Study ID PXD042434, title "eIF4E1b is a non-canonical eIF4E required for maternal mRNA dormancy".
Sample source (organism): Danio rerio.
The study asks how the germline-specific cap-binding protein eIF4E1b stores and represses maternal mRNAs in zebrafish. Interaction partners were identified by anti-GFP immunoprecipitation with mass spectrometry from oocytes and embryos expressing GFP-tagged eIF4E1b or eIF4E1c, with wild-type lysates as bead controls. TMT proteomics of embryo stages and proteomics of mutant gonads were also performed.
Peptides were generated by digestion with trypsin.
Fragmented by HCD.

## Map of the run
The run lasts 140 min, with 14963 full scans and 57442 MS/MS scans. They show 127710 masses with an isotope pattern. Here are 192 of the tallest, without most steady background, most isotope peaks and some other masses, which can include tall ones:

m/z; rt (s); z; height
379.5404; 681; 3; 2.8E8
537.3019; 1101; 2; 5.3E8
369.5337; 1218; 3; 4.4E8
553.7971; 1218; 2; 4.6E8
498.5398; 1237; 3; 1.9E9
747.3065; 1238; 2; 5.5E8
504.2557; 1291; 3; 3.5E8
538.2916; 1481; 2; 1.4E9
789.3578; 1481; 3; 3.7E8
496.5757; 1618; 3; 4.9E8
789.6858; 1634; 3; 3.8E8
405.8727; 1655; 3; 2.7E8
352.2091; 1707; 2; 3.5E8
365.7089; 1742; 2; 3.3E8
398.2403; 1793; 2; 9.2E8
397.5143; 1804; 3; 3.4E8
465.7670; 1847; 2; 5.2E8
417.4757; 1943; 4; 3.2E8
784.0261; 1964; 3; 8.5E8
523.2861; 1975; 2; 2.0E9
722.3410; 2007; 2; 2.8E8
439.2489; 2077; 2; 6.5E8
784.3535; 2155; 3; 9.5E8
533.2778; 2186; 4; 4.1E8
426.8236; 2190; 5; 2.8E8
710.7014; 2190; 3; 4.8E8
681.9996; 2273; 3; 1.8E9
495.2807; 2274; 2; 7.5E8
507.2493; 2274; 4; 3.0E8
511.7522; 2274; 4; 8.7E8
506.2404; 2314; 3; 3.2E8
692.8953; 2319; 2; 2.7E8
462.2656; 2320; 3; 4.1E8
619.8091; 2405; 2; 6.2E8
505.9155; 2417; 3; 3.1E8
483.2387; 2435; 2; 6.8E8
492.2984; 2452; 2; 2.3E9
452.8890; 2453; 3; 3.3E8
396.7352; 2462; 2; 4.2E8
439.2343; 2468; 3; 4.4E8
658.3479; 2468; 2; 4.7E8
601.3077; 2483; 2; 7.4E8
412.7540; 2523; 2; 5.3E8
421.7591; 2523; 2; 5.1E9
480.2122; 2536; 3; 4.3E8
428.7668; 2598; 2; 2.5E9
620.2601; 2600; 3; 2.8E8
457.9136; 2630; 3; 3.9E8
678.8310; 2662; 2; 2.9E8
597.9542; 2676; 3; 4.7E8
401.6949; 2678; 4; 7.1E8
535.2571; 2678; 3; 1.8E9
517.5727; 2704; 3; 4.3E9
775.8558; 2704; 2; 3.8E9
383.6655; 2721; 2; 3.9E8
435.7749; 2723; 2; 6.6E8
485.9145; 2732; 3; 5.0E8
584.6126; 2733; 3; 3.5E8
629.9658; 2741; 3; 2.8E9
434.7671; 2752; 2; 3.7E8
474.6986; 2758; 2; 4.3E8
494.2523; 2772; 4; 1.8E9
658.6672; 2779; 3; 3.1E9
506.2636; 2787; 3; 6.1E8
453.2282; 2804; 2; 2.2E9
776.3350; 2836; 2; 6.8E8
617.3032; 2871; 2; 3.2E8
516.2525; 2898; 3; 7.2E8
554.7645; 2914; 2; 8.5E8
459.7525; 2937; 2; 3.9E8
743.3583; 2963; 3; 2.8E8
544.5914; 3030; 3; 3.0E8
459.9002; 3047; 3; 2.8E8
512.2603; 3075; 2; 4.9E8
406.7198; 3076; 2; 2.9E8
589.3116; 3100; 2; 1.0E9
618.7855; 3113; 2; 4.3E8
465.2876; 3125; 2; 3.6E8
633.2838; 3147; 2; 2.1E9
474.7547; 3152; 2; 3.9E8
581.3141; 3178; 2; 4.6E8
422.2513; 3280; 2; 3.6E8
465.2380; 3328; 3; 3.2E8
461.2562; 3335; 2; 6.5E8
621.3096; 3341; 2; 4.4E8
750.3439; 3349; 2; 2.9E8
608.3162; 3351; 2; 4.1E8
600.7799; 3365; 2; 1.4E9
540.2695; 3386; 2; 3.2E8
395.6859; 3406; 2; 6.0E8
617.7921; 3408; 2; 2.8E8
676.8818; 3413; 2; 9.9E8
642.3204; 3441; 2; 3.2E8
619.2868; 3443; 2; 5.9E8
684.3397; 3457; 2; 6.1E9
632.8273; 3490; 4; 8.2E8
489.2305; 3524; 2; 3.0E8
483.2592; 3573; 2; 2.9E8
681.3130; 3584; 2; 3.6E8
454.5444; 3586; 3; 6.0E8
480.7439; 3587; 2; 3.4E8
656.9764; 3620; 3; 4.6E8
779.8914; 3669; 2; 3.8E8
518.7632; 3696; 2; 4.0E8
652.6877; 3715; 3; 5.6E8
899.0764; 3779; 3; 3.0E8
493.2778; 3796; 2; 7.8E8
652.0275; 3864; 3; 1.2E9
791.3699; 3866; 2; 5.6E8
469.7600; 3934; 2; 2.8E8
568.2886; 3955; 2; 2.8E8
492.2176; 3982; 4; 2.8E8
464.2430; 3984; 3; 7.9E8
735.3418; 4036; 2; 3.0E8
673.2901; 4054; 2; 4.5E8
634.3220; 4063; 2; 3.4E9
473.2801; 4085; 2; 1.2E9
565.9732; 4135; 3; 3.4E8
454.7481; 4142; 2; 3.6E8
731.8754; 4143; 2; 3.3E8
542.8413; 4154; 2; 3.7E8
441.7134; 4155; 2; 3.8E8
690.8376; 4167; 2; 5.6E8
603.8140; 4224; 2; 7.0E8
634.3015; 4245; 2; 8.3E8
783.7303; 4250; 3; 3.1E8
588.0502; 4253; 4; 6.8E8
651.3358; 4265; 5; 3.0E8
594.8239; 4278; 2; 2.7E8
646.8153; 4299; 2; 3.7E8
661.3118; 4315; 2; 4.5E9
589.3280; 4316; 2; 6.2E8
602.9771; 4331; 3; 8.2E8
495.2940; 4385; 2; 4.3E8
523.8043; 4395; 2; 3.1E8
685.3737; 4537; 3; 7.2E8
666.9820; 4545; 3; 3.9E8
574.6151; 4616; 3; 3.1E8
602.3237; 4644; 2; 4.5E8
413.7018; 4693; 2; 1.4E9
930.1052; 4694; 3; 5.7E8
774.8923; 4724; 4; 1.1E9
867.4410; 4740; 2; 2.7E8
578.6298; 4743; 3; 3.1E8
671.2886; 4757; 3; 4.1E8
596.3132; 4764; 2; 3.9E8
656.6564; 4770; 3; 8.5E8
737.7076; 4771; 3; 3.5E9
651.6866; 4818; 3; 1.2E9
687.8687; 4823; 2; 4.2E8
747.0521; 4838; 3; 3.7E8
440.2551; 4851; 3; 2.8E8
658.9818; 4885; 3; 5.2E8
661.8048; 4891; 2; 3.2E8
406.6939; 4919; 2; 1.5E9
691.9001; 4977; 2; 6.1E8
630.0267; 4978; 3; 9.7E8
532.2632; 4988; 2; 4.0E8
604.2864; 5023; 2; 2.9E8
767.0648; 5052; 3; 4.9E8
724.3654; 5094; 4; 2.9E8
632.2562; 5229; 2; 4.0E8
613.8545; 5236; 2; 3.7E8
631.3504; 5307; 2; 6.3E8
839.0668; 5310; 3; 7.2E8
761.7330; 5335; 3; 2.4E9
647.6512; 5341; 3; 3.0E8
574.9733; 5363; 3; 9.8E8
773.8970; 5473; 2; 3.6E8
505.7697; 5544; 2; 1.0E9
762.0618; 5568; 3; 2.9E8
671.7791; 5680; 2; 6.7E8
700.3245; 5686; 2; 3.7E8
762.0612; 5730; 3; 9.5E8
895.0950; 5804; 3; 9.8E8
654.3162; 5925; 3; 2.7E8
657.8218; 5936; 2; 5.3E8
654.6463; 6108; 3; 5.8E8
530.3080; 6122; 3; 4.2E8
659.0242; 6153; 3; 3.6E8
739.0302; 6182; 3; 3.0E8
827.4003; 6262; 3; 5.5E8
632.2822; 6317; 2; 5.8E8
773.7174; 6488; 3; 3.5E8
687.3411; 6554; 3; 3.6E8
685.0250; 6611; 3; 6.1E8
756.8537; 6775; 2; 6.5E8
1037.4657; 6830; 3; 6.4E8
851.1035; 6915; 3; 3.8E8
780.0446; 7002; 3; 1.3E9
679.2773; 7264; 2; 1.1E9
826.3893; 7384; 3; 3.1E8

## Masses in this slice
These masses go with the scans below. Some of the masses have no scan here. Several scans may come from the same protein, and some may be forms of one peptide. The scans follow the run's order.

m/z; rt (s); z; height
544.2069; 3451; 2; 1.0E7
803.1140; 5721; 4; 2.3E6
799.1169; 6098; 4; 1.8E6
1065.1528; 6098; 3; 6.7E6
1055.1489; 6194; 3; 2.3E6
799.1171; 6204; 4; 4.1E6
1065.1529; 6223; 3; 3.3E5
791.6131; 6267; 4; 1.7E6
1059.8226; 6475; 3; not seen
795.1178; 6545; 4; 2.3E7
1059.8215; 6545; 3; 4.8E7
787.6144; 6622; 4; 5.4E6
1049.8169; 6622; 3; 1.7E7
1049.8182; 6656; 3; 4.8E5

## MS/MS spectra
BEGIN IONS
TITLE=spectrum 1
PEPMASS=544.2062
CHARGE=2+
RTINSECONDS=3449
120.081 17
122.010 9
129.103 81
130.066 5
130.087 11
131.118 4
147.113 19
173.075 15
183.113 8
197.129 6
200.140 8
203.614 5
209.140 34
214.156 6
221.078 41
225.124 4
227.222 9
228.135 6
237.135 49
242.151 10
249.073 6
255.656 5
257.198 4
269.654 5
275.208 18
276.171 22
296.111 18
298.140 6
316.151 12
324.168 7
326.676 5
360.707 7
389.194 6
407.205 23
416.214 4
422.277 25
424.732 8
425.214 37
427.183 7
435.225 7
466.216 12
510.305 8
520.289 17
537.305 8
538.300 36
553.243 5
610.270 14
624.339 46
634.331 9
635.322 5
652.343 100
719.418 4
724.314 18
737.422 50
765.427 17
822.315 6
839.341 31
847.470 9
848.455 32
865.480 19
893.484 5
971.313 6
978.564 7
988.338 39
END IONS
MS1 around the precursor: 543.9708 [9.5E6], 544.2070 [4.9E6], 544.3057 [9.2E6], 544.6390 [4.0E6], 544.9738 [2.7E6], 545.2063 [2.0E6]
Peak labels: 147.11 -> y1 | 296.11 -> y2 | 466.22 -> y4 | 610.27 -> y6 | 724.31 -> y7 | 839.34 -> y8 | 988.34 -> y9 | 249.07 -> b2 | 129.10 -> y1-H2O | 130.09 -> y1-NH3 | 822.32 -> y8-NH3 | 971.31 -> y9-NH3 | 221.08 -> a2
Likeliest peptide: VC[+45.9877]DNGSGLC[+45.9877]K, very likely, 90%
Source protein: a variant or close relative of Actin, cytoplasmic 1 (actba, Q7ZVI7)

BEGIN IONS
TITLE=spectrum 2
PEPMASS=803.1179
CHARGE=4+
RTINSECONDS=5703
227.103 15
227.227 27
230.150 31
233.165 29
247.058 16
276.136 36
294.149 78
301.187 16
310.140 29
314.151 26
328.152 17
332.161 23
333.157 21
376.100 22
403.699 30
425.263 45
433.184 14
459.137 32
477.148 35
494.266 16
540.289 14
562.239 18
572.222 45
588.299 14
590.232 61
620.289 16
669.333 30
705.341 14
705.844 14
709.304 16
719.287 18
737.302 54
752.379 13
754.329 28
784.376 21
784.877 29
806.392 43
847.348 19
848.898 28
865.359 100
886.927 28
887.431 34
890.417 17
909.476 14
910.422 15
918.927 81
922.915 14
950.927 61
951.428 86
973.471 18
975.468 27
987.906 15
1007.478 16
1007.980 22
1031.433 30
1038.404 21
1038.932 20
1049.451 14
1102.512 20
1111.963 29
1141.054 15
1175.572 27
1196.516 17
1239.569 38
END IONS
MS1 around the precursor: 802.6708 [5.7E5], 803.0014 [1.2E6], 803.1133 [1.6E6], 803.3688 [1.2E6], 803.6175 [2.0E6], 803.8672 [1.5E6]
Peak labels: 294.15 -> y2 | 494.27 -> y4 | 973.47 -> y8 | 1102.51 -> y9 | 1239.57 -> y10 | 620.29 -> y10^2 | 705.34 -> y12^2 | 784.38 -> y14^2 | 848.90 -> y15^2 | 950.93 -> y17^2 | 1007.48 -> y18^2 | 247.06 -> b2 | 376.10 -> b3 | 477.15 -> b4 | 590.23 -> b5 | 737.30 -> b6 | 865.36 -> b7 | 1049.45 -> b9 | 1196.52 -> b10 | 230.15 -> y2-CH4SO | 276.14 -> y2-H2O | 909.48 -> y8-CH4SO | 1175.57 -> y10-CH4SO | 752.38 -> y14-CH4SO^2 | 918.93 -> y17-CH4SO^2 | 975.47 -> y18-CH4SO^2 | 459.14 -> b4-H2O | 572.22 -> b5-H2O | 719.29 -> b6-H2O | 847.35 -> b7-H2O | 1031.43 -> b9-H2O | 562.24 -> a5 | 709.30 -> a6 | 227.10 -> internal PE | 310.14 -> internal PET-H2O | 314.15 -> internal PSF-H2O | 328.15 -> internal PET | 332.16 -> internal PSF | 705.84 -> y12^2 M+1 | 784.88 -> y14^2 M+1 | 951.43 -> y17^2 M+1 | 1007.98 -> y18^2 M+1
Likeliest peptide: C[+45.9877]PETLFQPSFIGM[+15.9949]ESAGIHETTYNSIM[+15.9949]K, very likely, 90%
Source protein: a variant or close relative of Actin, cytoplasmic 1 (actba, Q7ZVI7)

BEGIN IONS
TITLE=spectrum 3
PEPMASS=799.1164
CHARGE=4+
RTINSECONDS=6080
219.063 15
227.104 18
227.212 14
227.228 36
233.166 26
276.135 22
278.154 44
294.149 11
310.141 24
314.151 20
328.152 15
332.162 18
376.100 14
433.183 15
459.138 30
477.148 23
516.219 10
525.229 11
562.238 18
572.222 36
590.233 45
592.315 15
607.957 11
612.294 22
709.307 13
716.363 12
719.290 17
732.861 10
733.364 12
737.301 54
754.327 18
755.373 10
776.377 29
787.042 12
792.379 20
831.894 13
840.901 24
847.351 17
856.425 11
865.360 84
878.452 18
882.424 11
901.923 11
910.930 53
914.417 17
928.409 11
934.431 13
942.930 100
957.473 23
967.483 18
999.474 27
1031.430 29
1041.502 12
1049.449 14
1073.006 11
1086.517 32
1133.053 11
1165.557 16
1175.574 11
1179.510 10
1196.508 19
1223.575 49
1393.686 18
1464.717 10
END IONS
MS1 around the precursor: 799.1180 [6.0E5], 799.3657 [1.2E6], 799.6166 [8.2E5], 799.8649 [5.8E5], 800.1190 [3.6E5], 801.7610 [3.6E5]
Relative to scan 2, this peptide measures about 16.01 Da lighter. Shared peaks include that scan's b3, b4, b5, b6, b7, b9 and b10. Moved by the same mass, divided by the ion's charge: scan 2's y8 to 957.47, y9 to 1086.52, y10 to 1223.58, y10^2 to 612.29, y14^2 to 776.38.
Peak labels: 278.15 -> y2 | 592.32 -> y5 | 755.37 -> y6 | 856.43 -> y7 | 957.47 -> y8 | 1086.52 -> y9 | 1223.58 -> y10 | 612.29 -> y10^2 | 1393.69 -> y12 | 1464.72 -> y13 | 732.86 -> y13^2 | 776.38 -> y14^2 | 840.90 -> y15^2 | 914.42 -> y16^2 | 942.93 -> y17^2 | 999.47 -> y18^2 | 1073.01 -> y19^2 | 376.10 -> b3 | 477.15 -> b4 | 590.23 -> b5 | 737.30 -> b6 | 865.36 -> b7 | 1049.45 -> b9 | 1196.51 -> b10 | 831.89 -> y15-H2O^2 | 882.42 -> y16-CH4SO^2 | 910.93 -> y17-CH4SO^2 | 459.14 -> b4-H2O | 572.22 -> b5-H2O | 719.29 -> b6-H2O | 847.35 -> b7-H2O | 1031.43 -> b9-H2O | 219.06 -> a2 | 562.24 -> a5 | 709.31 -> a6 | 227.10 -> internal PE | 276.14 -> internal FQ | 310.14 -> internal PET-H2O | 314.15 -> internal PSF-H2O | 328.15 -> internal PET | 332.16 -> internal PSF | 716.36 -> internal PETLFQ | 733.36 -> y13^2 M+1
Likeliest peptide: C[+45.9877]PETLFQPSFIGM[+15.9949]ESAGIHETTYNSIMK, very likely, 85%
Source protein: a variant or close relative of Actin, cytoplasmic 1 (actba, Q7ZVI7)

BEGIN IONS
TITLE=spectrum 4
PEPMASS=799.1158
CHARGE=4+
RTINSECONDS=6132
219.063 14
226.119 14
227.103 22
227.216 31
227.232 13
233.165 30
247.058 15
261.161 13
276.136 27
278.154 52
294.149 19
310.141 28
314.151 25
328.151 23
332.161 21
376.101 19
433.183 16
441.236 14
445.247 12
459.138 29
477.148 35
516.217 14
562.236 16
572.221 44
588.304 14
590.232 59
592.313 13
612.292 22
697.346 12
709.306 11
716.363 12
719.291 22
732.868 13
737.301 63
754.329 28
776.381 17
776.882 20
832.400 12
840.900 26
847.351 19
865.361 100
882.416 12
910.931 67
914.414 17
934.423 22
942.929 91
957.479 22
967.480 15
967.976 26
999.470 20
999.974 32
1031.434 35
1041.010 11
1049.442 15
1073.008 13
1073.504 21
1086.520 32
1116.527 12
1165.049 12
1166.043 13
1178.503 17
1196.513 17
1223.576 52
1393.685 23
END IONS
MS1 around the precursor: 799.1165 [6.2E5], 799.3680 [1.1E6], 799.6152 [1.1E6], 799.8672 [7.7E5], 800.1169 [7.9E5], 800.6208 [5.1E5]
Same precursor as scan 3. Recurring here: scan 3's y12, y13^2, y14^2, y15^2, y16^2, y17^2, y18^2 and y19^2.
Peak labels: 278.15 -> y2 | 592.31 -> y5 | 957.48 -> y8 | 1086.52 -> y9 | 1223.58 -> y10 | 612.29 -> y10^2 | 1393.69 -> y12 | 697.35 -> y12^2 | 732.87 -> y13^2 | 776.38 -> y14^2 | 840.90 -> y15^2 | 914.41 -> y16^2 | 942.93 -> y17^2 | 999.47 -> y18^2 | 1073.01 -> y19^2 | 1116.53 -> y20^2 | 1165.05 -> y21^2 | 247.06 -> b2 | 376.10 -> b3 | 477.15 -> b4 | 590.23 -> b5 | 737.30 -> b6 | 865.36 -> b7 | 1049.44 -> b9 | 1196.51 -> b10 | 882.42 -> y16-CH4SO^2 | 910.93 -> y17-CH4SO^2 | 934.42 -> y17-NH3^2 | 1041.01 -> y19-CH4SO^2 | 459.14 -> b4-H2O | 572.22 -> b5-H2O | 719.29 -> b6-H2O | 847.35 -> b7-H2O | 1031.43 -> b9-H2O | 1178.50 -> b10-H2O | 219.06 -> a2 | 562.24 -> a5 | 709.31 -> a6 | 226.12 -> internal QP | 227.10 -> internal PE | 233.17 -> internal LF-CO | 261.16 -> internal LF | 276.14 -> internal FQ | 310.14 -> internal PET-H2O | 314.15 -> internal PSF-H2O | 328.15 -> internal PET | 332.16 -> internal PSF | 441.24 -> internal PETL | 445.25 -> internal PSFI | 588.30 -> internal PETLF | 716.36 -> internal PETLFQ | 776.88 -> y14^2 M+1 | 999.97 -> y18^2 M+1 | 1073.50 -> y19^2 M+1
Likeliest peptide: C[+45.9877]PETLFQPSFIGM[+15.9949]ESAGIHETTYNSIMK, very likely, 85% or PC[+45.9877]ETLFQPSFIGM[+15.9949]ESAGIHETTYNSIMK, long shot, 5%
Source protein: a variant or close relative of Actin, cytoplasmic 1 (actba, Q7ZVI7)

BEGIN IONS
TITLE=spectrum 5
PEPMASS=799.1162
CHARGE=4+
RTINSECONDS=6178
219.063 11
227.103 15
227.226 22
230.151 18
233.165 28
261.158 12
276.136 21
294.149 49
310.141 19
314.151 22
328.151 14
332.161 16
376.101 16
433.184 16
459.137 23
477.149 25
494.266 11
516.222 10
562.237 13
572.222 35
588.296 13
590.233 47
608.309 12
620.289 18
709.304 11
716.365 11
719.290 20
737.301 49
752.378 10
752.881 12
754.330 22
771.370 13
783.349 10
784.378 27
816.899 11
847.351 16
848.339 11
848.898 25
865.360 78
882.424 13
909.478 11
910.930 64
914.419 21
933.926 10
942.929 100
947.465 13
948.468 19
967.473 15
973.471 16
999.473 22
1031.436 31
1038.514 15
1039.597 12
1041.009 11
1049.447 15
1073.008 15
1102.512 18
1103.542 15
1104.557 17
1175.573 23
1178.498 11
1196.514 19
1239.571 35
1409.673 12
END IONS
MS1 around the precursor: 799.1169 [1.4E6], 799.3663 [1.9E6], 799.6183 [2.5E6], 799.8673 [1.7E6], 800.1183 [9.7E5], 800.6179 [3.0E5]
Same precursor as scan 3, but 2 min later. A modification may sit on another residue here, which would move the fragments between the two sites. Shared peaks include that scan's b6, b7, b9, b10, y16^2, y17^2, y18^2 and y19^2.
Peak labels: 294.15 -> y2 | 494.27 -> y4 | 608.31 -> y5 | 771.37 -> y6 | 973.47 -> y8 | 1102.51 -> y9 | 1239.57 -> y10 | 620.29 -> y10^2 | 1409.67 -> y12 | 784.38 -> y14^2 | 848.90 -> y15^2 | 914.42 -> y16^2 | 942.93 -> y17^2 | 999.47 -> y18^2 | 1073.01 -> y19^2 | 376.10 -> b3 | 477.15 -> b4 | 590.23 -> b5 | 737.30 -> b6 | 865.36 -> b7 | 1049.45 -> b9 | 1196.51 -> b10 | 230.15 -> y2-CH4SO | 276.14 -> y2-H2O | 1038.51 -> y9-CH4SO | 1175.57 -> y10-CH4SO | 752.38 -> y14-CH4SO^2 | 816.90 -> y15-CH4SO^2 | 882.42 -> y16-CH4SO^2 | 910.93 -> y17-CH4SO^2 | 933.93 -> y17-H2O^2 | 967.47 -> y18-CH4SO^2 | 1041.01 -> y19-CH4SO^2 | 459.14 -> b4-H2O | 572.22 -> b5-H2O | 719.29 -> b6-H2O | 847.35 -> b7-H2O | 848.34 -> b7-NH3 | 1031.44 -> b9-H2O | 1178.50 -> b10-H2O | 219.06 -> a2 | 562.24 -> a5 | 709.30 -> a6 | 227.10 -> internal PE | 233.17 -> internal LF-CO | 261.16 -> internal LF | 310.14 -> internal PET-H2O | 314.15 -> internal PSF-H2O | 328.15 -> internal PET | 332.16 -> internal PSF | 716.37 -> internal PETLFQ | 752.88 -> y14-CH4SO^2 M+1
Likeliest peptide: C[+45.9877]PETLFQPSFIGMESAGIHETTYNSIM[+15.9949]K, very likely, 90%
Source protein: a variant or close relative of Actin, cytoplasmic 1 (actba, Q7ZVI7)

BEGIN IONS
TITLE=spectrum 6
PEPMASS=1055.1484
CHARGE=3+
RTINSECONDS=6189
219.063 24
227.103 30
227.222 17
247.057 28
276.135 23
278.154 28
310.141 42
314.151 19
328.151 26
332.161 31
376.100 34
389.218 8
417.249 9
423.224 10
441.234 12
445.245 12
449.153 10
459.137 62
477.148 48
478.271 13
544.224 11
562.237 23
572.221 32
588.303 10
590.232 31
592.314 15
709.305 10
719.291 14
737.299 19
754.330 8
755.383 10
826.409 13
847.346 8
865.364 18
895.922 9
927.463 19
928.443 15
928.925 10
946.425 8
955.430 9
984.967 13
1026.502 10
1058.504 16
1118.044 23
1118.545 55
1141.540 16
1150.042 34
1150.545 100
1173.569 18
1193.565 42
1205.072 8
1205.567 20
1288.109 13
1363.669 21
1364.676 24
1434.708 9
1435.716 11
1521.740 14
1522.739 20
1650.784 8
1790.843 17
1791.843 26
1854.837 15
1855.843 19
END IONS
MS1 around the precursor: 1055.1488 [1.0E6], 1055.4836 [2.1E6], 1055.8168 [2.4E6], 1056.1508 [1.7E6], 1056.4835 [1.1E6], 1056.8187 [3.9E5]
Peak labels: 278.15 -> y2 | 478.27 -> y4 | 592.31 -> y5 | 755.38 -> y6 | 826.41 -> y7 | 927.46 -> y8 | 1193.57 -> y10 | 1363.67 -> y12 | 1434.71 -> y13 | 1521.74 -> y14 | 1650.78 -> y15 | 1854.84 -> y17 | 1150.04 -> y21^2 | 247.06 -> b2 | 376.10 -> b3 | 477.15 -> b4 | 590.23 -> b5 | 737.30 -> b6 | 865.36 -> b7 | 1790.84 -> y17-CH4SO | 1118.04 -> y21-CH4SO^2 | 1141.54 -> y21-NH3^2 | 1205.07 -> y22-H2O^2 | 1205.57 -> y22-NH3^2 | 459.14 -> b4-H2O | 572.22 -> b5-H2O | 719.29 -> b6-H2O | 847.35 -> b7-H2O | 219.06 -> a2 | 449.15 -> a4 | 562.24 -> a5 | 709.31 -> a6 | 227.10 -> internal PE | 276.14 -> internal FQ | 310.14 -> internal PET-H2O | 314.15 -> internal PSF-H2O | 328.15 -> internal PET | 332.16 -> internal PSF | 389.22 -> internal LFQ | 441.23 -> internal PETL | 445.25 -> internal PSFI | 588.30 -> internal PETLF | 1118.55 -> y21-CH4SO^2 M+1 | 1364.68 -> y12 M+1 | 1435.72 -> y13 M+1 | 1522.74 -> y14 M+1 | 1791.84 -> y17-CH4SO M+1 | 1855.84 -> y17 M+1
Likeliest peptide: C[+45.9877]PETLFQPSFIGM[+15.9949]ESAGIHETAYNSIMK, very likely, 90%
Source protein: a variant or close relative of Actin, cytoplasmic 1 (actba, Q7ZVI7)

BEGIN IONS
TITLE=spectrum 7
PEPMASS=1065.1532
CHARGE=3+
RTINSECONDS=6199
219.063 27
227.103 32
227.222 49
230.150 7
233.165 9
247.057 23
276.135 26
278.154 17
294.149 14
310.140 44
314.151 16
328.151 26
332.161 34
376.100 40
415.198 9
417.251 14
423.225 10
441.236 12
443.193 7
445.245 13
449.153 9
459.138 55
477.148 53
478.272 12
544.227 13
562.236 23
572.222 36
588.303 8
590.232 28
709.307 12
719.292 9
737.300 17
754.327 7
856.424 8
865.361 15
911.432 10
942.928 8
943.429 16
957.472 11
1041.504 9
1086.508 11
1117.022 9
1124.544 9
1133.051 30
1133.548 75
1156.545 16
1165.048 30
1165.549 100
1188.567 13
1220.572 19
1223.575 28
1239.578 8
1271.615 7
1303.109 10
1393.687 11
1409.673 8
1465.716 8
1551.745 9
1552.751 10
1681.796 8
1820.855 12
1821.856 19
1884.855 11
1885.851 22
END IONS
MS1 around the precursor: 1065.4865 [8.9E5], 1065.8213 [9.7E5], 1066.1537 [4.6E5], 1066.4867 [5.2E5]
The same neutral mass as scan 3, at another charge, but 2 min later. Recurring here: scan 3's b7, y2, y7, y8, y9, y10, y12 and y17^2.
Peak labels: 278.15 -> y2 | 478.27 -> y4 | 856.42 -> y7 | 957.47 -> y8 | 1086.51 -> y9 | 1223.58 -> y10 | 1393.69 -> y12 | 1551.75 -> y14 | 1884.86 -> y17 | 942.93 -> y17^2 | 1165.05 -> y21^2 | 1409.67 -> y25^2 | 247.06 -> b2 | 376.10 -> b3 | 477.15 -> b4 | 590.23 -> b5 | 737.30 -> b6 | 865.36 -> b7 | 1820.86 -> y17-CH4SO | 1133.05 -> y21-CH4SO^2 | 1220.57 -> y22-NH3^2 | 459.14 -> b4-H2O | 572.22 -> b5-H2O | 719.29 -> b6-H2O | 219.06 -> a2 | 449.15 -> a4 | 562.24 -> a5 | 709.31 -> a6 | 310.14 -> internal PET-H2O | 314.15 -> internal PSF-H2O | 328.15 -> internal PET | 332.16 -> internal PSF | 441.24 -> internal PETL | 445.25 -> internal PSFI | 588.30 -> internal PETLF | 943.43 -> y17^2 M+1 | 1133.55 -> y21-CH4SO^2 M+1 | 1552.75 -> y14 M+1 | 1821.86 -> y17-CH4SO M+1 | 1885.85 -> y17 M+1
Likeliest peptide: C[+45.9877]PETLFQPSFIGM[+15.9949]ESAGIHETTYNSIMK, very likely, 90%
Source protein: a variant or close relative of Actin, cytoplasmic 1 (actba, Q7ZVI7)

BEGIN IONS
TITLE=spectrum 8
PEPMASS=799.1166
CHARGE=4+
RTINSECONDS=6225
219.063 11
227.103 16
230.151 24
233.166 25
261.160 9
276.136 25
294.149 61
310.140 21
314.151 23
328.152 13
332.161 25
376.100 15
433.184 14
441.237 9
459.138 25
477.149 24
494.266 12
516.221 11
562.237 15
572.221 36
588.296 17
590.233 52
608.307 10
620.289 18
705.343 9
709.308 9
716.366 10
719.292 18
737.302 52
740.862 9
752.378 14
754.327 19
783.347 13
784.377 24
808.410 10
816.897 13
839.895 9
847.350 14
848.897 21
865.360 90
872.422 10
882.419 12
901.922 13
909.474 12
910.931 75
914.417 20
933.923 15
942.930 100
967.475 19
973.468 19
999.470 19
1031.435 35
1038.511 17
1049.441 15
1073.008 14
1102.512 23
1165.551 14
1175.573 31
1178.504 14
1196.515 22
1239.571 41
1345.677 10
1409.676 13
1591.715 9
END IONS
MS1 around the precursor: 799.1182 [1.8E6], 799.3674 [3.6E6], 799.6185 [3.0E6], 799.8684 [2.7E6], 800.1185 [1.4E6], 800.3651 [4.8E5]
The same neutral mass as scan 7, in a different charge state and at about the same time. A modification may sit on another residue here, which would move the fragments between the two sites. The peaks in common include that scan's b3, b4, b5, b6, b7 and y17^2.
Peak labels: 294.15 -> y2 | 494.27 -> y4 | 608.31 -> y5 | 872.42 -> y7 | 973.47 -> y8 | 1102.51 -> y9 | 1239.57 -> y10 | 620.29 -> y10^2 | 1409.68 -> y12 | 705.34 -> y12^2 | 740.86 -> y13^2 | 784.38 -> y14^2 | 848.90 -> y15^2 | 914.42 -> y16^2 | 942.93 -> y17^2 | 999.47 -> y18^2 | 1073.01 -> y19^2 | 376.10 -> b3 | 477.15 -> b4 | 590.23 -> b5 | 737.30 -> b6 | 865.36 -> b7 | 1049.44 -> b9 | 1196.52 -> b10 | 230.15 -> y2-CH4SO | 909.47 -> y8-CH4SO | 1038.51 -> y9-CH4SO | 1175.57 -> y10-CH4SO | 1345.68 -> y12-CH4SO | 752.38 -> y14-CH4SO^2 | 816.90 -> y15-CH4SO^2 | 839.90 -> y15-H2O^2 | 882.42 -> y16-CH4SO^2 | 910.93 -> y17-CH4SO^2 | 933.92 -> y17-H2O^2 | 967.48 -> y18-CH4SO^2 | 459.14 -> b4-H2O | 572.22 -> b5-H2O | 719.29 -> b6-H2O | 847.35 -> b7-H2O | 1031.44 -> b9-H2O | 1178.50 -> b10-H2O | 219.06 -> a2 | 562.24 -> a5 | 709.31 -> a6 | 227.10 -> internal PE | 233.17 -> internal LF-CO | 261.16 -> internal LF | 276.14 -> internal FQ | 310.14 -> internal PET-H2O | 314.15 -> internal PSF-H2O | 328.15 -> internal PET | 332.16 -> internal PSF | 441.24 -> internal PETL | 716.37 -> internal PETLFQ
Likeliest peptide: C[+45.9877]PETLFQPSFIGMESAGIHETTYNSIM[+15.9949]K, very likely, 85%
Source protein: a variant or close relative of Actin, cytoplasmic 1 (actba, Q7ZVI7)

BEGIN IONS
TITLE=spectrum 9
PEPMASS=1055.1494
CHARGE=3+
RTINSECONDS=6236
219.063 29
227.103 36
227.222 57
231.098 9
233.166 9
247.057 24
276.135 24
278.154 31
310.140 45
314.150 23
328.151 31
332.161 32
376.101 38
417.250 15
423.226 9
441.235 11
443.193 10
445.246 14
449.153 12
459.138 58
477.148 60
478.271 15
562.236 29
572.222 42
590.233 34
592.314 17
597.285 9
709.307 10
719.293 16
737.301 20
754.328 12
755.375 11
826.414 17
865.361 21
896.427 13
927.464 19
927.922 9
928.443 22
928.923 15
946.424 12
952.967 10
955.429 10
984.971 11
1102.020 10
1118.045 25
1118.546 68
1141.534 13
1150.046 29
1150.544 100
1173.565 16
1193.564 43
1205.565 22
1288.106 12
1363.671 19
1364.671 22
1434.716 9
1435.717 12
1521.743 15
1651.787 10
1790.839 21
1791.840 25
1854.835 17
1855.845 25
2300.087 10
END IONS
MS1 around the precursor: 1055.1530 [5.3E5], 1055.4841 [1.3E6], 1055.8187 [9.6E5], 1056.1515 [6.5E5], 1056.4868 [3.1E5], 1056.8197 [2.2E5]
The same precursor as scan 6. Recurring here: scan 6's y7, y8, y10, y12, y13, y14, y17 and y21^2.
Peak labels: 278.15 -> y2 | 478.27 -> y4 | 592.31 -> y5 | 755.38 -> y6 | 826.41 -> y7 | 927.46 -> y8 | 1193.56 -> y10 | 597.29 -> y10^2 | 1363.67 -> y12 | 1434.72 -> y13 | 1521.74 -> y14 | 1854.84 -> y17 | 927.92 -> y17^2 | 1150.05 -> y21^2 | 247.06 -> b2 | 376.10 -> b3 | 477.15 -> b4 | 590.23 -> b5 | 737.30 -> b6 | 865.36 -> b7 | 1790.84 -> y17-CH4SO | 1118.05 -> y21-CH4SO^2 | 1141.53 -> y21-NH3^2 | 1205.57 -> y22-NH3^2 | 459.14 -> b4-H2O | 572.22 -> b5-H2O | 719.29 -> b6-H2O | 219.06 -> a2 | 449.15 -> a4 | 562.24 -> a5 | 709.31 -> a6 | 227.10 -> internal PE | 231.10 -> internal ET | 276.14 -> internal FQ | 310.14 -> internal PET-H2O | 314.15 -> internal PSF-H2O | 328.15 -> internal PET | 332.16 -> internal PSF | 441.24 -> internal PETL | 445.25 -> internal PSFI | 1364.67 -> y12 M+1 | 1435.72 -> y13 M+1 | 1791.84 -> y17-CH4SO M+1 | 1855.85 -> y17 M+1
Likeliest peptide: C[+45.9877]PETLFQPSFIGM[+15.9949]ESAGIHETAYNSIMK, very likely, 90%
Source protein: a variant or close relative of Actin, cytoplasmic 1 (actba, Q7ZVI7)

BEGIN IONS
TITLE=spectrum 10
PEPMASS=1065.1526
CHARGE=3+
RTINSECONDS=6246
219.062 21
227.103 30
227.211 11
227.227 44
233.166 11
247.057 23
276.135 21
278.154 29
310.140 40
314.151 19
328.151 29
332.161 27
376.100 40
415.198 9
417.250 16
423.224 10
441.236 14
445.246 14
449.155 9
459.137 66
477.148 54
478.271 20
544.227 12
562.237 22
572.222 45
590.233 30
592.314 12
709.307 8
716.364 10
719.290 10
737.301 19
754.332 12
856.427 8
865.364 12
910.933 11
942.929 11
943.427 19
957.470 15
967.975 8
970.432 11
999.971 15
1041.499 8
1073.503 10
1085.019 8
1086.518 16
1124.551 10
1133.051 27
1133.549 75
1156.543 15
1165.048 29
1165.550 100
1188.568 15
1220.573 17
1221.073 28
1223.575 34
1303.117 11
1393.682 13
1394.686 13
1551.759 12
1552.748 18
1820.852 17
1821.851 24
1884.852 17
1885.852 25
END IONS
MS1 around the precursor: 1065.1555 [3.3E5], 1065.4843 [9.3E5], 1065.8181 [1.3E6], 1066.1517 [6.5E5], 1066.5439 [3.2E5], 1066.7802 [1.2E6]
The same neutral mass as scan 5, in a different charge state. A modification may sit on another residue here, which would move the fragments between the two sites. The peaks in common include that scan's b3, b4, b5, b6, b7 and y17^2.
Peak labels: 278.15 -> y2 | 478.27 -> y4 | 592.31 -> y5 | 856.43 -> y7 | 957.47 -> y8 | 1086.52 -> y9 | 1223.58 -> y10 | 1393.68 -> y12 | 1551.76 -> y14 | 1884.85 -> y17 | 942.93 -> y17^2 | 1165.05 -> y21^2 | 247.06 -> b2 | 376.10 -> b3 | 477.15 -> b4 | 590.23 -> b5 | 737.30 -> b6 | 865.36 -> b7 | 1820.85 -> y17-CH4SO | 910.93 -> y17-CH4SO^2 | 1133.05 -> y21-CH4SO^2 | 1156.54 -> y21-NH3^2 | 1220.57 -> y22-NH3^2 | 459.14 -> b4-H2O | 572.22 -> b5-H2O | 719.29 -> b6-H2O | 219.06 -> a2 | 449.16 -> a4 | 562.24 -> a5 | 709.31 -> a6 | 227.10 -> internal PE | 276.14 -> internal FQ | 310.14 -> internal PET-H2O | 314.15 -> internal PSF-H2O | 328.15 -> internal PET | 332.16 -> internal PSF | 441.24 -> internal PETL | 445.25 -> internal PSFI | 716.36 -> internal PETLFQ | 943.43 -> y17^2 M+1 | 1221.07 -> y22-NH3^2 M+1 | 1394.69 -> y12 M+1 | 1821.85 -> y17-CH4SO M+1 | 1885.85 -> y17 M+1
Likeliest peptide: C[+45.9877]PETLFQPSFIGM[+15.9949]ESAGIHETTYNSIMK, very likely, 90%
Source protein: a variant or close relative of Actin, cytoplasmic 1 (actba, Q7ZVI7)

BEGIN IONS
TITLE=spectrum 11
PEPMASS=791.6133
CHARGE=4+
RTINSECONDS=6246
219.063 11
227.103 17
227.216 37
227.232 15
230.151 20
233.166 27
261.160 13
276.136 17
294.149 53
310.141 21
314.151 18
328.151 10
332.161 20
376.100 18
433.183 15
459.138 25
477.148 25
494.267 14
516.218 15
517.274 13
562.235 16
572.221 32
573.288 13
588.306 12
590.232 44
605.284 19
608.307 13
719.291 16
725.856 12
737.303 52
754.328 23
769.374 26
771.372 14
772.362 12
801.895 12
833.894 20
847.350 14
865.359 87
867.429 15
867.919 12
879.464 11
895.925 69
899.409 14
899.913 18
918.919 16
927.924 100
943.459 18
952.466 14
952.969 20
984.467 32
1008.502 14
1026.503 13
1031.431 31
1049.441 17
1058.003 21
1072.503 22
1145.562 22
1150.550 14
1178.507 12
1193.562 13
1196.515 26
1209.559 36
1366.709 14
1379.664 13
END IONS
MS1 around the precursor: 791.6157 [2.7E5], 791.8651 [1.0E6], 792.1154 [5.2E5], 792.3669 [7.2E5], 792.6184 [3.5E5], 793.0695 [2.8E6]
Same neutral mass as scan 6, at another charge. A modification may sit on another residue here, which would move the fragments between the two sites. The peaks in common include that scan's b3, b4, b5, b6 and b7.
Peak labels: 294.15 -> y2 | 494.27 -> y4 | 608.31 -> y5 | 771.37 -> y6 | 943.46 -> y8 | 1072.50 -> y9 | 1209.56 -> y10 | 605.28 -> y10^2 | 1379.66 -> y12 | 725.86 -> y13^2 | 769.37 -> y14^2 | 833.89 -> y15^2 | 899.41 -> y16^2 | 927.92 -> y17^2 | 984.47 -> y18^2 | 1058.00 -> y19^2 | 376.10 -> b3 | 477.15 -> b4 | 590.23 -> b5 | 737.30 -> b6 | 865.36 -> b7 | 1049.44 -> b9 | 1196.52 -> b10 | 230.15 -> y2-CH4SO | 276.14 -> y2-H2O | 879.46 -> y8-CH4SO | 1008.50 -> y9-CH4SO | 1145.56 -> y10-CH4SO | 573.29 -> y10-CH4SO^2 | 801.90 -> y15-CH4SO^2 | 895.93 -> y17-CH4SO^2 | 918.92 -> y17-H2O^2 | 952.47 -> y18-CH4SO^2 | 459.14 -> b4-H2O | 572.22 -> b5-H2O | 719.29 -> b6-H2O | 847.35 -> b7-H2O | 1031.43 -> b9-H2O | 1178.51 -> b10-H2O | 219.06 -> a2 | 562.24 -> a5 | 227.10 -> internal PE | 233.17 -> internal LF-CO | 261.16 -> internal LF | 310.14 -> internal PET-H2O | 314.15 -> internal PSF-H2O | 328.15 -> internal PET | 332.16 -> internal PSF | 588.31 -> internal PETLF | 899.91 -> y16^2 M+1 | 952.97 -> y18-CH4SO^2 M+1
Likeliest peptide: C[+45.9877]PETLFQPSFIGMESAGIHETAYNSIM[+15.9949]K, very likely, 90%
Source protein: a variant or close relative of Actin, cytoplasmic 1 (actba, Q7ZVI7)

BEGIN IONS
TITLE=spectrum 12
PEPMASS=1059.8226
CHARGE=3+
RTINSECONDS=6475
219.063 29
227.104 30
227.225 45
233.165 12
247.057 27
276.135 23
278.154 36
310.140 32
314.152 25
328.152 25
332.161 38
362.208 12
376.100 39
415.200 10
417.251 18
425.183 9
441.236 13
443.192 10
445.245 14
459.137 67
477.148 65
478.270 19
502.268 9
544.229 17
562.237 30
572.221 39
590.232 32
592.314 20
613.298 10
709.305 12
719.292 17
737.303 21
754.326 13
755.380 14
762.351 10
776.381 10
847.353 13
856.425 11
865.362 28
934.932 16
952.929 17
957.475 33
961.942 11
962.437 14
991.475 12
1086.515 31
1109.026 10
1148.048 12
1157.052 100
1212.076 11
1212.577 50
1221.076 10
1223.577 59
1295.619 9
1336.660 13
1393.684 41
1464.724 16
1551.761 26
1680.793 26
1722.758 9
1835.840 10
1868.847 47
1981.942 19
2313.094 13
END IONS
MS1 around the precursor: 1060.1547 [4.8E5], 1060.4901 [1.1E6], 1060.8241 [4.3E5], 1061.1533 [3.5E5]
Relative to scan 4, this peptide measures about 15.99 Da lighter. The peaks in common include that scan's b7, y2, y5, y8, y9, y10, y12 and y14^2. Moved by the same mass, divided by the ion's charge: that scan's y17^2 to 934.93, y18^2 to 991.48, y21^2 to 1157.05.
Peak labels: 278.15 -> y2 | 478.27 -> y4 | 592.31 -> y5 | 755.38 -> y6 | 856.43 -> y7 | 957.48 -> y8 | 1086.52 -> y9 | 1223.58 -> y10 | 1336.66 -> y11 | 1393.68 -> y12 | 1464.72 -> y13 | 1551.76 -> y14 | 776.38 -> y14^2 | 1680.79 -> y15 | 1868.85 -> y17 | 934.93 -> y17^2 | 1981.94 -> y18 | 991.48 -> y18^2 | 2313.09 -> y21 | 1157.05 -> y21^2 | 1221.08 -> y22^2 | 247.06 -> b2 | 376.10 -> b3 | 477.15 -> b4 | 590.23 -> b5 | 737.30 -> b6 | 865.36 -> b7 | 1148.05 -> y21-H2O^2 | 1212.08 -> y22-H2O^2 | 1212.58 -> y22-NH3^2 | 459.14 -> b4-H2O | 572.22 -> b5-H2O | 719.29 -> b6-H2O | 847.35 -> b7-H2O | 219.06 -> a2 | 562.24 -> a5 | 709.31 -> a6 | 227.10 -> internal PE | 276.14 -> internal FQ | 310.14 -> internal PET-H2O | 314.15 -> internal PSF-H2O | 328.15 -> internal PET | 332.16 -> internal PSF | 362.21 -> internal TLF | 441.24 -> internal PETL | 445.25 -> internal PSFI | 502.27 -> internal PSFIG
Likeliest peptide: C[+45.9877]PETLFQPSFIGMESAGIHETTYNSIMK, very likely, 90%
Source protein: a variant or close relative of Actin, cytoplasmic 1 (actba, Q7ZVI7)

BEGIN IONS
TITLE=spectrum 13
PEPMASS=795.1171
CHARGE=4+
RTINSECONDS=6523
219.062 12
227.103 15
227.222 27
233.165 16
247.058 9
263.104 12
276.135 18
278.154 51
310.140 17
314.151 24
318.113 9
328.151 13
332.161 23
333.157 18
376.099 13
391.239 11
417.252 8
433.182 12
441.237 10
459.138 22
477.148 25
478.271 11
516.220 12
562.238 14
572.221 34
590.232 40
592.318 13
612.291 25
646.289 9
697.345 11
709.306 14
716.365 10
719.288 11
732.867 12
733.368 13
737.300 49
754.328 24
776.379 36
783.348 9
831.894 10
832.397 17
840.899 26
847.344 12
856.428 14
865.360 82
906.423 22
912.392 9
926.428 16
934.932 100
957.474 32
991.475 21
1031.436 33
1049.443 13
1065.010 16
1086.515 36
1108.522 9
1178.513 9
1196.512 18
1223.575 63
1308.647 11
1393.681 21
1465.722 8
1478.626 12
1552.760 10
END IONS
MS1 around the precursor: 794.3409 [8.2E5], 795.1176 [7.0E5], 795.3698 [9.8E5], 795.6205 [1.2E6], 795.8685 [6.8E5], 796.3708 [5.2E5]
The same neutral mass as scan 12, in a different charge state. The peaks in common include that scan's y7, y8, y9, y10, y12, y14^2, y17^2 and y18^2.
Peak labels: 278.15 -> y2 | 391.24 -> y3 | 478.27 -> y4 | 592.32 -> y5 | 856.43 -> y7 | 957.47 -> y8 | 1086.52 -> y9 | 1223.58 -> y10 | 612.29 -> y10^2 | 1393.68 -> y12 | 697.35 -> y12^2 | 732.87 -> y13^2 | 776.38 -> y14^2 | 840.90 -> y15^2 | 906.42 -> y16^2 | 934.93 -> y17^2 | 991.48 -> y18^2 | 1065.01 -> y19^2 | 1108.52 -> y20^2 | 247.06 -> b2 | 376.10 -> b3 | 477.15 -> b4 | 590.23 -> b5 | 737.30 -> b6 | 865.36 -> b7 | 1049.44 -> b9 | 1196.51 -> b10 | 831.89 -> y15-H2O^2 | 459.14 -> b4-H2O | 572.22 -> b5-H2O | 719.29 -> b6-H2O | 847.34 -> b7-H2O | 1031.44 -> b9-H2O | 1178.51 -> b10-H2O | 219.06 -> a2 | 562.24 -> a5 | 709.31 -> a6 | 227.10 -> internal PE | 276.14 -> internal FQ | 310.14 -> internal PET-H2O | 314.15 -> internal PSF-H2O | 318.11 -> internal GME | 328.15 -> internal PET | 332.16 -> internal PSF | 441.24 -> internal PETL | 716.37 -> internal PETLFQ | 733.37 -> y13^2 M+1 | 832.40 -> y15-H2O^2 M+1
Likeliest peptide: C[+45.9877]PETLFQPSFIGMESAGIHETTYNSIMK, very likely, 85%
Source protein: a variant or close relative of Actin, cytoplasmic 1 (actba, Q7ZVI7)

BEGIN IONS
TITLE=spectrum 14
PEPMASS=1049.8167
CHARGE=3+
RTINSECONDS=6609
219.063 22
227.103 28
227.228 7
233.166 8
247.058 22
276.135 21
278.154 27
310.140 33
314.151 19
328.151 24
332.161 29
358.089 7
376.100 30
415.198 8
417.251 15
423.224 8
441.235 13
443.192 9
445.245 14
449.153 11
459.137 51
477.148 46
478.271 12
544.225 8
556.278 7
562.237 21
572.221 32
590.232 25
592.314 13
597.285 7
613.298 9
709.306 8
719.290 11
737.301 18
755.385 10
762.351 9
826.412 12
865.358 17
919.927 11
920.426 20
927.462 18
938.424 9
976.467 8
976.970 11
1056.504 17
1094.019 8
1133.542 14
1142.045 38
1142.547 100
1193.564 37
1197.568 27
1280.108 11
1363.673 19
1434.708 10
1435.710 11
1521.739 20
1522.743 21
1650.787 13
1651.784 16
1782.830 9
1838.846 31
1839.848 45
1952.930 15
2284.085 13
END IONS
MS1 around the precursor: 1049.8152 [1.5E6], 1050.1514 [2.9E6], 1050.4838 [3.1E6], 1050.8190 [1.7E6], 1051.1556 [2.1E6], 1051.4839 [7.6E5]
Against scan 6, this peptide measures about 16.00 Da lighter. Shared peaks include that scan's y6, y7, y8, y10, y12, y13, y14 and y15. Moved by the same mass, divided by the ion's charge: that scan's y17 to 1838.85, y21^2 to 1142.05.
Peak labels: 278.15 -> y2 | 478.27 -> y4 | 592.31 -> y5 | 755.39 -> y6 | 826.41 -> y7 | 927.46 -> y8 | 1056.50 -> y9 | 1193.56 -> y10 | 597.29 -> y10^2 | 1363.67 -> y12 | 1434.71 -> y13 | 1521.74 -> y14 | 1650.79 -> y15 | 1838.85 -> y17 | 919.93 -> y17^2 | 976.47 -> y18^2 | 1142.05 -> y21^2 | 247.06 -> b2 | 376.10 -> b3 | 477.15 -> b4 | 590.23 -> b5 | 737.30 -> b6 | 865.36 -> b7 | 1133.54 -> y21-NH3^2 | 1197.57 -> y22-NH3^2 | 358.09 -> b3-H2O | 459.14 -> b4-H2O | 572.22 -> b5-H2O | 719.29 -> b6-H2O | 219.06 -> a2 | 449.15 -> a4 | 562.24 -> a5 | 709.31 -> a6 | 227.10 -> internal PE | 276.14 -> internal FQ | 310.14 -> internal PET-H2O | 314.15 -> internal PSF-H2O | 328.15 -> internal PET | 332.16 -> internal PSF | 441.24 -> internal PETL | 445.25 -> internal PSFI | 920.43 -> y17^2 M+1 | 976.97 -> y18^2 M+1 | 1142.55 -> y21^2 M+1 | 1435.71 -> y13 M+1 | 1522.74 -> y14 M+1 | 1651.78 -> y15 M+1 | 1839.85 -> y17 M+1
Likeliest peptide: C[+45.9877]PETLFQPSFIGMESAGIHETAYNSIMK, very likely, 90%
Source protein: a variant or close relative of Actin, cytoplasmic 1 (actba, Q7ZVI7)

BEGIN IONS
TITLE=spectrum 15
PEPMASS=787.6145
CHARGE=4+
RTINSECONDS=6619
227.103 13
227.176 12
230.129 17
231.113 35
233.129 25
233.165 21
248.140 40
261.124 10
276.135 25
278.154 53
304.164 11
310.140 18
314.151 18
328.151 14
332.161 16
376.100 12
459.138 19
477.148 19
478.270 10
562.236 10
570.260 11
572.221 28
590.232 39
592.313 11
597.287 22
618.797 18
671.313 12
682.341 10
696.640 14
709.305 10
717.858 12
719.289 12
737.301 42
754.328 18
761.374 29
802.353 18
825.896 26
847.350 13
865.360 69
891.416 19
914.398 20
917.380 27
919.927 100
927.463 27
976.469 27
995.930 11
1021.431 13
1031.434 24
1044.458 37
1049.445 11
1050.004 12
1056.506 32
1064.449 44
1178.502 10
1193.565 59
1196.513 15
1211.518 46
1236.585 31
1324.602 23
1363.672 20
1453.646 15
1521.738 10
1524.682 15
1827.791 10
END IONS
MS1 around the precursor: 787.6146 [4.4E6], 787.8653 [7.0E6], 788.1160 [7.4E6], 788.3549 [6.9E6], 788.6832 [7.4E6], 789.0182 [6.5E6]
Same neutral mass as scan 14, in a different charge state and at about the same time. The peaks in common include that scan's y8, y9, y10, y10^2, y12, y14, y17^2 and y18^2.
Peak labels: 278.15 -> y2 | 478.27 -> y4 | 592.31 -> y5 | 927.46 -> y8 | 1056.51 -> y9 | 1193.57 -> y10 | 597.29 -> y10^2 | 1363.67 -> y12 | 682.34 -> y12^2 | 717.86 -> y13^2 | 1521.74 -> y14 | 761.37 -> y14^2 | 825.90 -> y15^2 | 891.42 -> y16^2 | 919.93 -> y17^2 | 976.47 -> y18^2 | 1050.00 -> y19^2 | 376.10 -> b3 | 477.15 -> b4 | 590.23 -> b5 | 737.30 -> b6 | 865.36 -> b7 | 1049.45 -> b9 | 1196.51 -> b10 | 261.12 -> y2-NH3 | 459.14 -> b4-H2O | 572.22 -> b5-H2O | 719.29 -> b6-H2O | 847.35 -> b7-H2O | 1031.43 -> b9-H2O | 1178.50 -> b10-H2O | 562.24 -> a5 | 709.31 -> a6 | 227.10 -> internal PE | 248.14 -> internal FQ-CO | 276.14 -> internal FQ | 310.14 -> internal PET-H2O | 314.15 -> internal PSF-H2O | 328.15 -> internal PET | 332.16 -> internal PSF
Likeliest peptide: C[+45.9877]PETLFQPSFIGMESAGIHETAYNSIMK, very likely, 90%
Source protein: a variant or close relative of Actin, cytoplasmic 1 (actba, Q7ZVI7)

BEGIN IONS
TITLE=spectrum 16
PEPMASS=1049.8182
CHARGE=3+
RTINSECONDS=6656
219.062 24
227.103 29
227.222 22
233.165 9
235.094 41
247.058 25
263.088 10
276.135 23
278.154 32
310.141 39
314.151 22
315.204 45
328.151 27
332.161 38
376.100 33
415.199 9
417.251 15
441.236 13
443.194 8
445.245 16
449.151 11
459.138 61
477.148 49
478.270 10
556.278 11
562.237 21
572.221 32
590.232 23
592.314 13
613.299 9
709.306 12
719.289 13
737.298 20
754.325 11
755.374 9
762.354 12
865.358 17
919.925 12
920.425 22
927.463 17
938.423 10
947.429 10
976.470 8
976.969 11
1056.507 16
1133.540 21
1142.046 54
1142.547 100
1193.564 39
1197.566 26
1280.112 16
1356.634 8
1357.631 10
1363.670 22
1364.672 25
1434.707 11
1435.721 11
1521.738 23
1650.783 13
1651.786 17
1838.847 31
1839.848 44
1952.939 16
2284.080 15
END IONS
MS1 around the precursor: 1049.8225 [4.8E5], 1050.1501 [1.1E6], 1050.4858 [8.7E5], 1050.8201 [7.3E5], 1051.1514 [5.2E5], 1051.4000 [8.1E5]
The same neutral mass as scan 15, in a different charge state. The peaks in common include scan 15's y5, y8, y9, y10, y12, y14, y17^2 and y18^2.
Peak labels: 278.15 -> y2 | 478.27 -> y4 | 592.31 -> y5 | 755.37 -> y6 | 927.46 -> y8 | 1056.51 -> y9 | 1193.56 -> y10 | 1363.67 -> y12 | 1434.71 -> y13 | 1521.74 -> y14 | 1650.78 -> y15 | 1838.85 -> y17 | 919.93 -> y17^2 | 976.47 -> y18^2 | 1142.05 -> y21^2 | 247.06 -> b2 | 376.10 -> b3 | 477.15 -> b4 | 590.23 -> b5 | 737.30 -> b6 | 865.36 -> b7 | 1133.54 -> y21-NH3^2 | 1197.57 -> y22-NH3^2 | 459.14 -> b4-H2O | 572.22 -> b5-H2O | 719.29 -> b6-H2O | 219.06 -> a2 | 449.15 -> a4 | 562.24 -> a5 | 709.31 -> a6 | 227.10 -> internal PE | 276.14 -> internal FQ | 310.14 -> internal PET-H2O | 314.15 -> internal PSF-H2O | 328.15 -> internal PET | 332.16 -> internal PSF | 441.24 -> internal PETL | 445.25 -> internal PSFI | 920.43 -> y17^2 M+1 | 976.97 -> y18^2 M+1 | 1142.55 -> y21^2 M+1 | 1364.67 -> y12 M+1 | 1435.72 -> y13 M+1 | 1651.79 -> y15 M+1 | 1839.85 -> y17 M+1
Likeliest peptide: C[+45.9877]PETLFQPSFIGMESAGIHETAYNSIMK, very likely, 90%
Source protein: a variant or close relative of Actin, cytoplasmic 1 (actba, Q7ZVI7)

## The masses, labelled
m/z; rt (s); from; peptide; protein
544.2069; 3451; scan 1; VC[+45.9877]DNGSGLC[+45.9877]K; a variant or close relative of actba
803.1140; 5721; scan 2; C[+45.9877]PETLFQPSFIGM[+15.9949]ESAGIHETTYNSIM[+15.9949]K; a variant or close relative of actba
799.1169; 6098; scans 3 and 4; C[+45.9877]PETLFQPSFIGM[+15.9949]ESAGIHETTYNSIMK; a variant or close relative of actba
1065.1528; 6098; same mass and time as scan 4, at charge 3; C[+45.9877]PETLFQPSFIGM[+15.9949]ESAGIHETTYNSIMK; a variant or close relative of actba
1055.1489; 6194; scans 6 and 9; C[+45.9877]PETLFQPSFIGM[+15.9949]ESAGIHETAYNSIMK; a variant or close relative of actba
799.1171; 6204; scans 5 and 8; C[+45.9877]PETLFQPSFIGMESAGIHETTYNSIM[+15.9949]K; a variant or close relative of actba
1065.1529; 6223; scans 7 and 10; C[+45.9877]PETLFQPSFIGM[+15.9949]ESAGIHETTYNSIMK; a variant or close relative of actba
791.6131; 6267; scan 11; C[+45.9877]PETLFQPSFIGMESAGIHETAYNSIM[+15.9949]K; a variant or close relative of actba
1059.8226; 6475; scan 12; C[+45.9877]PETLFQPSFIGMESAGIHETTYNSIMK; a variant or close relative of actba
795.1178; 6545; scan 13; C[+45.9877]PETLFQPSFIGMESAGIHETTYNSIMK; a variant or close relative of actba
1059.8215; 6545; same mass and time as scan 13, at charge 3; C[+45.9877]PETLFQPSFIGMESAGIHETTYNSIMK; a variant or close relative of actba
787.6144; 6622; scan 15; C[+45.9877]PETLFQPSFIGMESAGIHETAYNSIMK; a variant or close relative of actba
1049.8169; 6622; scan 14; C[+45.9877]PETLFQPSFIGMESAGIHETAYNSIMK; a variant or close relative of actba
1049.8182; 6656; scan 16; C[+45.9877]PETLFQPSFIGMESAGIHETAYNSIMK; a variant or close relative of actba

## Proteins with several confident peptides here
- Scans 1, 2, 3, 4, 5, 6, 7, 8, 9, 10, 11, 12, 13, 14, 15 and 16: 3 peptides of Actin, cytoplasmic 1 (actba, Q7ZVI7) or of its close relatives.